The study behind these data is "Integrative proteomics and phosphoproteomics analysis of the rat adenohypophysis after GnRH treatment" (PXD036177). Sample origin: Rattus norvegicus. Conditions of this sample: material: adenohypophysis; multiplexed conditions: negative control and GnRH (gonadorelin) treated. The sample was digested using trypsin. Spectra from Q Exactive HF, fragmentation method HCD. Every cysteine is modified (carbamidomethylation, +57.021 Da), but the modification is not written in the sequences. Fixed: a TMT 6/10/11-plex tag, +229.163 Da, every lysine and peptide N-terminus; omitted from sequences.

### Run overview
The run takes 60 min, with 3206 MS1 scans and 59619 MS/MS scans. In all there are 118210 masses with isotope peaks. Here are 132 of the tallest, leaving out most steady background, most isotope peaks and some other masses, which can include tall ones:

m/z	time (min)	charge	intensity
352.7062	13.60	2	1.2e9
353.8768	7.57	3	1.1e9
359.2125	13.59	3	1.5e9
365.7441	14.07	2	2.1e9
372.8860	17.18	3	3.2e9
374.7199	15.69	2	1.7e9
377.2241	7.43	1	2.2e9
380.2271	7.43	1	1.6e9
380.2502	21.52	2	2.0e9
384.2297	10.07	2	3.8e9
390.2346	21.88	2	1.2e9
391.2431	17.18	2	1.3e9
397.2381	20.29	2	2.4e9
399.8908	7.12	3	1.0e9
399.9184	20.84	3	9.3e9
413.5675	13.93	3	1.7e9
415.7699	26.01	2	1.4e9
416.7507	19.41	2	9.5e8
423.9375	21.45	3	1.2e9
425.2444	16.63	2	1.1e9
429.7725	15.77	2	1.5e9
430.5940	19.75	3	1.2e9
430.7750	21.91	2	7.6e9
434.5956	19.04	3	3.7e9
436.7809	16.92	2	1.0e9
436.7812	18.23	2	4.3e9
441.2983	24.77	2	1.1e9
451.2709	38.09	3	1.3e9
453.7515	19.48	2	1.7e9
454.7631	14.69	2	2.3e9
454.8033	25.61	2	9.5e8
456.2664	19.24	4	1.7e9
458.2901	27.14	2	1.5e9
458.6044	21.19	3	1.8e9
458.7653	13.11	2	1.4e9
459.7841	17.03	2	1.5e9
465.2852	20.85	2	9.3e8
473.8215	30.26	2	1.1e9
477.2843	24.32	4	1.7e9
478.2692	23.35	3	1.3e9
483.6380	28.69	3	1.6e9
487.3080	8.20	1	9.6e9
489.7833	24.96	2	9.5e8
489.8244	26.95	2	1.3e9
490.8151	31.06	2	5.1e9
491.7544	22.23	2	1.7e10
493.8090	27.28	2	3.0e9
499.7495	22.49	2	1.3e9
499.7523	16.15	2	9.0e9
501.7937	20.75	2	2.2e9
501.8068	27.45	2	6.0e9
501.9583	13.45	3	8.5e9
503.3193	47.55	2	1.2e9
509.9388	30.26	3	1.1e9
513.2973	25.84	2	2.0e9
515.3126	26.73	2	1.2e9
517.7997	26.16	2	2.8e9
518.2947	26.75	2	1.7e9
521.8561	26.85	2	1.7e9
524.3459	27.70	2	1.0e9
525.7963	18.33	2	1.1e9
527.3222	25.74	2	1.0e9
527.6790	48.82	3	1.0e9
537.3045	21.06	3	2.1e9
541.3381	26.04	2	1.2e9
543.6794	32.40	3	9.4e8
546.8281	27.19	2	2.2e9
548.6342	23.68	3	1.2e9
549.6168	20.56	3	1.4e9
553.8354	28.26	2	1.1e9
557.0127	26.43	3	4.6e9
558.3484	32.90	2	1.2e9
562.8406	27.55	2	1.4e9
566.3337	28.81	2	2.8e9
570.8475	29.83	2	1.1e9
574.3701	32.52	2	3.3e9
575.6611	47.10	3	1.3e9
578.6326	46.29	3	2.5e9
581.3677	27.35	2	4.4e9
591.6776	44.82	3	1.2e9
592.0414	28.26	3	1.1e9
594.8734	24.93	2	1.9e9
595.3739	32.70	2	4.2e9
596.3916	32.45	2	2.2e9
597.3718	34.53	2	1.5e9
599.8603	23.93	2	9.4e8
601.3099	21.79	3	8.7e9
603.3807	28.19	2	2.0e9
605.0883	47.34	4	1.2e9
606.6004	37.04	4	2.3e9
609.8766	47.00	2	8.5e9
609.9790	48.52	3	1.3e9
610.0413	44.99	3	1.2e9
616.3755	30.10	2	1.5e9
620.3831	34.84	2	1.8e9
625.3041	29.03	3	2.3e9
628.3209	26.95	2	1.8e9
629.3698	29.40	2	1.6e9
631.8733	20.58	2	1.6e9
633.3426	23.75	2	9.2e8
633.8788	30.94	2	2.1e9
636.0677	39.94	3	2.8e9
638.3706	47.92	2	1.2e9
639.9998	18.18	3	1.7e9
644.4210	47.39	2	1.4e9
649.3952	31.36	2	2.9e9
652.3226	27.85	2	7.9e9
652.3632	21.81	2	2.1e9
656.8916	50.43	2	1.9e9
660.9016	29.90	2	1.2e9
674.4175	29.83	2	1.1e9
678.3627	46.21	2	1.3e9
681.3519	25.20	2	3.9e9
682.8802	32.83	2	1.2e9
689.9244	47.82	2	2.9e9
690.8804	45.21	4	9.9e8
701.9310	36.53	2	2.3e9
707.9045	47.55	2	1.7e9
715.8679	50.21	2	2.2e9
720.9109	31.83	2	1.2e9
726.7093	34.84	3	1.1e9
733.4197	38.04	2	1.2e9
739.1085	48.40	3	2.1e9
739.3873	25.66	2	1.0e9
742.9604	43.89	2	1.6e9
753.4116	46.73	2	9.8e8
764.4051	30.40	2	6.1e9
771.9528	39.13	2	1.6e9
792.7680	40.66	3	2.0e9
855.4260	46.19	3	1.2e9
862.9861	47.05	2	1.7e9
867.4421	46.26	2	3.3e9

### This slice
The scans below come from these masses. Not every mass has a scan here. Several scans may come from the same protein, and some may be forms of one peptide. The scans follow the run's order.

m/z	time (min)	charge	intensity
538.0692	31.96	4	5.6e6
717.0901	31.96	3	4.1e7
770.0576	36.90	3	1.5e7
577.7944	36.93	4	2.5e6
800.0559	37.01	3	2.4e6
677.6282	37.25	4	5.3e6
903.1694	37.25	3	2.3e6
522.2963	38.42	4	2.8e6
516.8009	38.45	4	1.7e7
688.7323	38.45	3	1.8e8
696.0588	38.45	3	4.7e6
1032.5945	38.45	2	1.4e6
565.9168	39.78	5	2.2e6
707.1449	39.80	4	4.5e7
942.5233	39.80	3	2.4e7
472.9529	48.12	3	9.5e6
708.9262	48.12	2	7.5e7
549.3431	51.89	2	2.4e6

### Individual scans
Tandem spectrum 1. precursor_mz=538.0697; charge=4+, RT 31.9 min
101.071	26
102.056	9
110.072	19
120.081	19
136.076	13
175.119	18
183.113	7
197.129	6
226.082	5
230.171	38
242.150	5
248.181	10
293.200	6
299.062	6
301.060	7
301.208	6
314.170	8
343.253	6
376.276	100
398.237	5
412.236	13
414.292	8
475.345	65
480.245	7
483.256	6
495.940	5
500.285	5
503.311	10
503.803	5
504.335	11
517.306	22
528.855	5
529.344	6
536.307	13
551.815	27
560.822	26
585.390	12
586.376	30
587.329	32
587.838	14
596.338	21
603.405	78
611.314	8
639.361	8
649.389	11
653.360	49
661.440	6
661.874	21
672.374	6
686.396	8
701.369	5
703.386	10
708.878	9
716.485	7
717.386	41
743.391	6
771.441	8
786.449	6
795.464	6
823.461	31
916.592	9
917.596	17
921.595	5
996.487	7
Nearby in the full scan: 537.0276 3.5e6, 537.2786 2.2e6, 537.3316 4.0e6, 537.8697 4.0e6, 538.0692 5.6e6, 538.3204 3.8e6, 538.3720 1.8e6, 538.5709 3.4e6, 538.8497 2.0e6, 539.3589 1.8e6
Peaks accounted for: y1 at 376.276, y2 at 475.345, y3 at 603.405, y4 at 716.485, b1 at 343.253, b4 at 686.396, b5 at 823.461, b5(2+) at 412.236, b7(2+) at 517.306, b8(2+) at 560.822, b9(2+) at 596.338, b10(2+) at 653.360, b11(2+) at 717.386, y3-H2O at 585.390, y3-NH3 at 586.376, b8-H2O(2+) at 551.815, b9-H2O(2+) at 587.329, b11-NH3(2+) at 708.878, a5 at 795.464, int(QI) at 242.150, int(PLSAN) at 483.256, int(PLSANQ) at 611.314, imm. Q at 101.071, imm. H at 110.072, tag ion at 230.171
First choice: LQQSHPLSANQIQVK [very high]
From: Spectrin alpha chain, non-erythrocytic 1 (Sptan1, P16086)

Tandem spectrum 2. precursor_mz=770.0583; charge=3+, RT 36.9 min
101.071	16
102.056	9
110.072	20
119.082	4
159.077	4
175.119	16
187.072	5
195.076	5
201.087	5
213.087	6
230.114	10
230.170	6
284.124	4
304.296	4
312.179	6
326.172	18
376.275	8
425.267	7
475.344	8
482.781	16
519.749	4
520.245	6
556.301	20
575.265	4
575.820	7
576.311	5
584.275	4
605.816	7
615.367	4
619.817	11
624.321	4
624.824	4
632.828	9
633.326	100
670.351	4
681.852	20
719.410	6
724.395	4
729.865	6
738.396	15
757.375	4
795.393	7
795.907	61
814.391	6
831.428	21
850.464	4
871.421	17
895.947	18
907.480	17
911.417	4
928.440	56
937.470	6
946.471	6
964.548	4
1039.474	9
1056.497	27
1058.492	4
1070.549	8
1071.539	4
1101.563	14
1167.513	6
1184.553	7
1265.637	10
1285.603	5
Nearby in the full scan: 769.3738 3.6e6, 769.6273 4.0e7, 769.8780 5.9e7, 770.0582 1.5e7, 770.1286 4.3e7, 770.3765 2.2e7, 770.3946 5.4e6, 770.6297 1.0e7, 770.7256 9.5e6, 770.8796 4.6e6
Peaks accounted for: y1 at 376.275, y2 at 475.344, y4 at 719.410, y5 at 850.464, y6 at 907.480, y7 at 1070.549, b4 at 615.367, b8 at 1101.563, b9(2+) at 619.817, b11(2+) at 729.865, imm. Q at 101.071, imm. E at 102.056, imm. H at 110.072, tag ion at 230.170
First choice: AQSVLEEDHYGMEDVK [high]
From: Lon protease homolog, mitochondrial (Lonp1, Q924S5)
Further peaks fit a co-eluting peptide: KFDDGEDPLDAETQQGGGSNPFHR/4 at m/z 769.63, with y1 at 175.119, y2 at 312.179, y4 at 556.301, y6 at 757.375, y8 at 871.421, y9 at 928.440, b4 at 964.548, y10 at 1056.497, y11 at 1184.553, b7 at 1265.637, y12 at 1285.603

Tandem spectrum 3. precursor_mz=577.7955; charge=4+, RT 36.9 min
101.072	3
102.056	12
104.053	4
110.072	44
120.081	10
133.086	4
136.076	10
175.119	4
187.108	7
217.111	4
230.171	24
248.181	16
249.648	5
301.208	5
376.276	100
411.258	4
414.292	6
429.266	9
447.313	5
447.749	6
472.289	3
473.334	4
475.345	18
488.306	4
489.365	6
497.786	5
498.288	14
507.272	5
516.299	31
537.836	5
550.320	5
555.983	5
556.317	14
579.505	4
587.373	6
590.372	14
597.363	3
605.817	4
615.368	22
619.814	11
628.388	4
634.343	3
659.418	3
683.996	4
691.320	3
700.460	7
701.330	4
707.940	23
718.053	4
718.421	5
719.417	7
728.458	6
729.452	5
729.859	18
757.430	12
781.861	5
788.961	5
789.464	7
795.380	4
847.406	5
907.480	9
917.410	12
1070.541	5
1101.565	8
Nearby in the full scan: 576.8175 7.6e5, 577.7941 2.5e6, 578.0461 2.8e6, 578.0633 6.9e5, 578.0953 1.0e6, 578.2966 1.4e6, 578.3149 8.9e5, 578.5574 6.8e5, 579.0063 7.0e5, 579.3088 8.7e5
Same neutral mass as scan 2, in a different charge state and at about the same time. Shared peaks include scan 2's b8, b9(2+), b11(2+), y1, y2, y4, y6 and y7.
Peaks accounted for: y1 at 376.276, y2 at 475.345, y3 at 590.372, y4 at 719.417, y6 at 907.480, y7 at 1070.541, y12(2+) at 847.406, b1 at 301.208, b2 at 429.266, b3 at 516.299, b4 at 615.368, b5 at 728.458, b8 at 1101.565, b9(2+) at 619.814, b11(2+) at 729.859, b12(2+) at 795.380, b14(2+) at 917.410, y11-H2O(2+) at 781.861, b2-H2O at 411.258, b3-H2O at 498.288, b4-H2O at 597.363, a3 at 488.306, a4 at 587.373, a5 at 700.460, int(SV) at 187.108, imm. Q at 101.072, imm. E at 102.056, imm. M at 104.053, imm. H at 110.072, imm. Y at 136.076, tag ion at 230.171
First choice: AQSVLEEDHYGMEDVK [very high]
From: Lon protease homolog, mitochondrial (Lonp1, Q924S5)

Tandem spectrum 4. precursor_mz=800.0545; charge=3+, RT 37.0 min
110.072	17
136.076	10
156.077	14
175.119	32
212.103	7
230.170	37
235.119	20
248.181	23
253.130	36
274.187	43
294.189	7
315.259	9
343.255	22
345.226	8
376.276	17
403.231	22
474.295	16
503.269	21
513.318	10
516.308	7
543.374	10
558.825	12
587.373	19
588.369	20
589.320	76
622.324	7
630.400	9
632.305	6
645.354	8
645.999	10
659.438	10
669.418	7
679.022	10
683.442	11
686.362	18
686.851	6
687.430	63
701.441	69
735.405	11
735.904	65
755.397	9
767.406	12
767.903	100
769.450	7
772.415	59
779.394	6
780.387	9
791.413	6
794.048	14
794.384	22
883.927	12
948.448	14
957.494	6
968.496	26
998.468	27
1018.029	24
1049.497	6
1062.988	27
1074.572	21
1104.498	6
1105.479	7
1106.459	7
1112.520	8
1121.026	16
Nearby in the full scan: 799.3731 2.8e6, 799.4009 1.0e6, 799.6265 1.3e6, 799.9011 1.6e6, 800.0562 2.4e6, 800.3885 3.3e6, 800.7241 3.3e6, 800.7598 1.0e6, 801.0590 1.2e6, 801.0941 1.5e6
Peaks accounted for: no assignments
First choice: not identified

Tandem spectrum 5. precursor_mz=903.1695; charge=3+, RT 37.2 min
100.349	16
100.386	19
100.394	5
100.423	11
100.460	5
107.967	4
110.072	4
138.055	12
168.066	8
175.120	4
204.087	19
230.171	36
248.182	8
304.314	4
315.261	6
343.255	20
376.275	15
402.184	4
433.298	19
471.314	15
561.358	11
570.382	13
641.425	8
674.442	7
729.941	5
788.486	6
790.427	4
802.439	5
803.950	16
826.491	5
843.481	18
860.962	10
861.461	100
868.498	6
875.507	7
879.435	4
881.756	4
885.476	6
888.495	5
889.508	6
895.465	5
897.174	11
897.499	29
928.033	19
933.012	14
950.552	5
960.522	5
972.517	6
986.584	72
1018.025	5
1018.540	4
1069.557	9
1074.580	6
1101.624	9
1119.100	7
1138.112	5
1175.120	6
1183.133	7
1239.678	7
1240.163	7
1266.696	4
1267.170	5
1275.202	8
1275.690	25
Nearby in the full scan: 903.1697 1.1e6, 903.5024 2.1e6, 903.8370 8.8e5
Peaks accounted for: y1 at 376.275, y2 at 433.298, y3 at 561.358, y4 at 674.442, y5 at 788.486, y7 at 986.584, y8 at 1101.624, y9(2+) at 729.941, y11(2+) at 868.498, y12(2+) at 933.012, y15(2+) at 1069.557, y16(2+) at 1119.100, y17(2+) at 1183.133, b1 at 343.255, b2 at 471.314, b3 at 570.382, b4 at 641.425, b6 at 843.481, b7 at 972.517, b10(2+) at 803.950, b11(2+) at 861.461, b13(2+) at 960.522, b16(2+) at 1138.112, a1 at 315.261, prec-H2O(3+) at 897.174, prec-NH3(3+) at 897.499, tag ion at 230.171
First choice: LQVASDENYKDPTNLQGK [very high]
From: Spectrin alpha chain, non-erythrocytic 1 (Sptan1, P16086)

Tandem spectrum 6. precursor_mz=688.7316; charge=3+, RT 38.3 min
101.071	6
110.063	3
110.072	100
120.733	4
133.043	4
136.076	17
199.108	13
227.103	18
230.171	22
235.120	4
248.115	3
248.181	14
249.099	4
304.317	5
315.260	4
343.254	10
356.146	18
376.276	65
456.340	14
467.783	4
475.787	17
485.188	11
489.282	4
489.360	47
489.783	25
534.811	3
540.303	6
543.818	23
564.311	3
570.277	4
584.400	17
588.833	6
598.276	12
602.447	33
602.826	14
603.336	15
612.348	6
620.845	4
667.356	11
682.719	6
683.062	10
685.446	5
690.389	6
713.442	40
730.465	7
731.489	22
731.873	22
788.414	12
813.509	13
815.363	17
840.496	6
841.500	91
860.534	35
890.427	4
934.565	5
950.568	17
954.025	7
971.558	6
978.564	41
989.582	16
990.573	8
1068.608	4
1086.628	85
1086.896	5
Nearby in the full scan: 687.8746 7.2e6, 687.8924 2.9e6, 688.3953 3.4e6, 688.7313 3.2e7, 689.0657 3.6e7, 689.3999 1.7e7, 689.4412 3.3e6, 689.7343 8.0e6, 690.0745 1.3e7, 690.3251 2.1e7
Peaks accounted for: y1 at 376.276, y2 at 489.360, y3 at 602.447, y4 at 731.489, y5 at 860.534, y6 at 989.582, y7 at 1086.628, y7(2+) at 543.818, y8(2+) at 612.348, b1 at 343.254, b2 at 456.340, b3 at 584.400, b4 at 713.442, b5 at 841.500, b6 at 978.564, b6(2+) at 489.783, b8(2+) at 602.826, b9(2+) at 667.356, b10(2+) at 731.873, b11(2+) at 788.414, y6-H2O at 971.558, y7-H2O at 1068.608, y7-H2O(2+) at 534.811, y8-H2O(2+) at 603.336, a1 at 315.260, a4 at 685.446, a5 at 813.509, a6 at 950.568, prec-NH3(3+) at 683.062, int(PE-CO) at 199.108, int(PE) at 227.103, int(HP) at 235.120, int(PEE) at 356.146, int(PEEE) at 485.188, int(PEEEL) at 598.276, imm. Q at 101.071, imm. H at 110.072, tag ion at 230.171
First choice: LIQEQHPEEELIK [very high]
From: Spectrin alpha chain, non-erythrocytic 1 (Sptan1, P16086)

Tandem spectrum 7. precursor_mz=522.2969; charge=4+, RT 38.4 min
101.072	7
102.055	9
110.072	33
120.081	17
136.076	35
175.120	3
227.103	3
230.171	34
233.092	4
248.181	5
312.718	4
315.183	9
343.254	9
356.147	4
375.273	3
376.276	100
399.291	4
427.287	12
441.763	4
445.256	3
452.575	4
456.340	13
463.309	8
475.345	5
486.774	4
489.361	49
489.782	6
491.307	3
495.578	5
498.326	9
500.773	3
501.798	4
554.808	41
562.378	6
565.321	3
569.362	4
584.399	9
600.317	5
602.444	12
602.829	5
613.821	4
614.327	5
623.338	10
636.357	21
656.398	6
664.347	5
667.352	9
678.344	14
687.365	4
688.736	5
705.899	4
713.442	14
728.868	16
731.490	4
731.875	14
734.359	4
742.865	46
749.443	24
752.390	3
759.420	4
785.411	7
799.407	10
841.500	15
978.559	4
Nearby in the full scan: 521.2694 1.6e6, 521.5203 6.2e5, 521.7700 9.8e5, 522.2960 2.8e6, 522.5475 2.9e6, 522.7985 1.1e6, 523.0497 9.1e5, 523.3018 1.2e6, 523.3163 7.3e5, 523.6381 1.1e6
Relative to scan 6, this peptide measures about 21.99 Da heavier. Shared peaks include that scan's b5, b6, b6(2+), b8(2+), y1, y2, y3 and y4. Moved by the same mass, divided by the ion's charge: that scan's b9(2+) to 678.344, b10(2+) to 742.865, b11(2+) to 799.407, y7(2+) to 554.808, y8(2+) to 623.338.
Peaks accounted for: y1 at 376.276, y2 at 489.361, y3 at 602.444, y4 at 731.490, y5(2+) at 441.763, y7(2+) at 554.808, y8(2+) at 623.338, y9(2+) at 687.365, b1 at 343.254, b2 at 456.340, b3 at 584.399, b4 at 713.442, b5 at 841.500, b6 at 978.559, b6(2+) at 489.782, b8(2+) at 602.829, b9(2+) at 678.344, b10(2+) at 742.865, b11(2+) at 799.407, y8-H2O(2+) at 614.327, int(PE) at 227.103, imm. Q at 101.072, imm. E at 102.055, imm. H at 110.072, tag ion at 230.171
First choice: LIQEQHPEEELIK with a sodium ion in place of a proton (+21.982 Da); the site is not settled [high]
From: Spectrin alpha chain, non-erythrocytic 1 (Sptan1, P16086)

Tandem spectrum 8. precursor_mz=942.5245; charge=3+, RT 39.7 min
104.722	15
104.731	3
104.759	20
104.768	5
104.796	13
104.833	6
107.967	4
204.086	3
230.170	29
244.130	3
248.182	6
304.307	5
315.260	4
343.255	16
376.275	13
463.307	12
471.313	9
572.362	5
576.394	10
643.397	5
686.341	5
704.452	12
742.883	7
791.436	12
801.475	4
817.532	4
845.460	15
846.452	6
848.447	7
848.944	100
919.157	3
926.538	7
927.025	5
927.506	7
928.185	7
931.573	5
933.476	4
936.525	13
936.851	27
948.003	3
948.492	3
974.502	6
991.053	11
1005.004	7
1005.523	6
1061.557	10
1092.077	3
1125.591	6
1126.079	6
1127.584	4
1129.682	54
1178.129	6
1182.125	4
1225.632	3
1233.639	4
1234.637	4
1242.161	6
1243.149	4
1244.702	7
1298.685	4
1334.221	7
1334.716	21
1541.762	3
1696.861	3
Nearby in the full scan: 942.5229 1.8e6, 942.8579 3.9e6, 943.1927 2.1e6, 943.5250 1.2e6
Peaks accounted for: y1 at 376.275, y2 at 463.307, y3 at 576.394, y4 at 704.452, y5 at 817.532, y6 at 931.573, y8 at 1129.682, y9 at 1244.702, y10(2+) at 801.475, y12(2+) at 926.538, y13(2+) at 991.053, y15(2+) at 1092.077, y16(2+) at 1127.584, y17(2+) at 1178.129, y18(2+) at 1242.161, b1 at 343.255, b2 at 471.313, b3 at 572.362, b4 at 643.397, b6 at 845.460, b7 at 974.502, b10(2+) at 791.436, b11 at 1696.861, b11(2+) at 848.944, b13(2+) at 948.003, b14(2+) at 1005.004, b15(2+) at 1061.557, b16(2+) at 1125.591, b17(2+) at 1182.125, b18(2+) at 1225.632, y18-NH3(2+) at 1233.639, a1 at 315.260, prec-H2O(3+) at 936.525, prec-NH3(3+) at 936.851, tag ion at 230.170
First choice: LQTASDESYKDPTNIQLSK [very high]
From: a variant or close relative of Spectrin alpha chain, non-erythrocytic 1 (Sptan1, P16086)

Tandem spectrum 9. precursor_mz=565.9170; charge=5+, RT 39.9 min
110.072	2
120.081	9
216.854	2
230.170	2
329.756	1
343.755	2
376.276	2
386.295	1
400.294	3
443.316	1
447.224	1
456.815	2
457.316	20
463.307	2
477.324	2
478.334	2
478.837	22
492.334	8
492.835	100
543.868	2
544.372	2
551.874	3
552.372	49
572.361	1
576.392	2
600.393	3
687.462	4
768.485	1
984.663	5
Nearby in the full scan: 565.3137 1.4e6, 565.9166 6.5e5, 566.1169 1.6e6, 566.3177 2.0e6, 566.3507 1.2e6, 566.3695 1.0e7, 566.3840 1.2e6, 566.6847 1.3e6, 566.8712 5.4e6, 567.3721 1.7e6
Same neutral mass as scan 8, at another charge and at about the same time. The peaks in common include scan 8's b3, y1, y2 and y3.
Peaks accounted for: y1 at 376.276, y2 at 463.307, y3 at 576.392, b3 at 572.361, a2 at 443.316, a3 at 544.372, tag ion at 230.170
First choice: LQTASDESYKDPTNIQLSK [low]
From: a variant or close relative of Spectrin alpha chain, non-erythrocytic 1 (Sptan1, P16086), if the peptide is right

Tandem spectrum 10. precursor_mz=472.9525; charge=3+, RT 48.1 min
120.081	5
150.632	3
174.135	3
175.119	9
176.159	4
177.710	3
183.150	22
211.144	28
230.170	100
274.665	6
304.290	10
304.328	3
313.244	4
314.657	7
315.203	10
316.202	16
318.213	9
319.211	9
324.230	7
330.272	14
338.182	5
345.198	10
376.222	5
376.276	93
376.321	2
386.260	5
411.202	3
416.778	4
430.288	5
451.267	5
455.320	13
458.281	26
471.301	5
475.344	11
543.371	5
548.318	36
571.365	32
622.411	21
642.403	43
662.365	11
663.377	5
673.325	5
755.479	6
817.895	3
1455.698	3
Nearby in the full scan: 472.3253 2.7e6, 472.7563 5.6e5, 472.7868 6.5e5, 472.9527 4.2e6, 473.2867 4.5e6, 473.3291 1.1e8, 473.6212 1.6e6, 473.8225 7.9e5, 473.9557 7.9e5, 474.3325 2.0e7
Peaks accounted for: y1 at 175.119, y2 at 338.182, y3 at 451.267, y4 at 548.318, y4(2+) at 274.665, y5 at 662.365, b1 at 345.198, b2 at 458.281, b3 at 571.365, b4 at 642.403, a2 at 430.288, a3 at 543.371, tag ion at 230.170
First choice: DIIALNPLYR [very high]
From: Lon protease homolog, mitochondrial (Lonp1, Q924S5)

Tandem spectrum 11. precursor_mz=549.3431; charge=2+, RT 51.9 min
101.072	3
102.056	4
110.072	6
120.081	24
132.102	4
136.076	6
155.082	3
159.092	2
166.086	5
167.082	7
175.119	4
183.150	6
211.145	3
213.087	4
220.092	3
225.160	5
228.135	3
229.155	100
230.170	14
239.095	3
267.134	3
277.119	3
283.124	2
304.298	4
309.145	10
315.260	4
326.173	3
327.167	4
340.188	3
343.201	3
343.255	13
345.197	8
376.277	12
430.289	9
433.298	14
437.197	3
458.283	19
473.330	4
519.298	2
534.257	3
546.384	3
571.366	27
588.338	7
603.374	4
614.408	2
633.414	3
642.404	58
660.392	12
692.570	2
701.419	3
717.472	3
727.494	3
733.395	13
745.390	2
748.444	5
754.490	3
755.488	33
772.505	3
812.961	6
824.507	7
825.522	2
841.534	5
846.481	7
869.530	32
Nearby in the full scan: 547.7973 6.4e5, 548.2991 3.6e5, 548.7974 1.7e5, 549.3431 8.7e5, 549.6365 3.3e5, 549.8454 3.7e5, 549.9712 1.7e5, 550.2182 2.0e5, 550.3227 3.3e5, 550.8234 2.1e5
Against scan 10, the neutral mass is about 319.16 Da lighter. Recurring here: scan 10's b1, b2, b3 and b4. Moved by the same mass: that scan's y3 to 132.102 (y1 here), y4 to 229.155 (y2 here), y5 to 343.201 (y3 here).
Peaks accounted for: y1 at 132.102, y2 at 229.155, y3 at 343.201, b1 at 345.197, b2 at 458.283, b3 at 571.366, b4 at 642.404, b5 at 755.488, b6 at 869.530, y2-H2O at 211.145, y3-NH3 at 326.173, a2 at 430.289, a4 at 614.408, a5 at 727.494, a6 at 841.534, int(LN) at 228.135, tag ion at 230.170
First choice: DIIALNPL [very high]
From: Lon protease homolog, mitochondrial (Lonp1, Q924S5)

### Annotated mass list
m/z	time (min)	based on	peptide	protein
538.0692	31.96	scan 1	LQQSHPLSANQIQVK	Sptan1
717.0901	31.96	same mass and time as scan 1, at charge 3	LQQSHPLSANQIQVK	Sptan1
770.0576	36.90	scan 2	AQSVLEEDHYGMEDVK	Lonp1
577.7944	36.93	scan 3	AQSVLEEDHYGMEDVK	Lonp1
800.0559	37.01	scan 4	unknown	-
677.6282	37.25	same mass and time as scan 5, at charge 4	LQVASDENYKDPTNLQGK	Sptan1
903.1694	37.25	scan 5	LQVASDENYKDPTNLQGK	Sptan1
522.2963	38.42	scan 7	LIQEQHPEEELIK with a sodium ion in place of a proton (+21.982 Da); the site is not settled	Sptan1
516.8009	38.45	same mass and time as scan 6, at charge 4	LIQEQHPEEELIK	Sptan1
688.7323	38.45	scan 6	LIQEQHPEEELIK	Sptan1
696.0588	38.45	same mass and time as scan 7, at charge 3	LIQEQHPEEELIK + a sodium ion in place of a proton (+21.982 Da) (site open)	Sptan1
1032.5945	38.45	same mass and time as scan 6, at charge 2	LIQEQHPEEELIK	Sptan1
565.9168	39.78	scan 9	LQTASDESYKDPTNIQLSK (uncertain)	a variant or close relative of Sptan1, if the peptide is right
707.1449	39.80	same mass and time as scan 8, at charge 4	LQTASDESYKDPTNIQLSK	a variant or close relative of Sptan1
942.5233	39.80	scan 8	LQTASDESYKDPTNIQLSK	a variant or close relative of Sptan1
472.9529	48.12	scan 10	DIIALNPLYR	Lonp1
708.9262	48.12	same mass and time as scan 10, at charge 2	DIIALNPLYR	Lonp1
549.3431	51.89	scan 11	DIIALNPL	Lonp1

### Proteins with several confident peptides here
- Scans 1, 5, 6, 7 and 8: 4 peptides of Spectrin alpha chain, non-erythrocytic 1 (Sptan1, P16086) or of its close relatives. Scan 9 may belong here too.
- Scans 2, 3, 10 and 11: 3 peptides of Lon protease homolog, mitochondrial (Lonp1, Q924S5). These scans cover residues 292-301 and 473-488 of its 950 residues.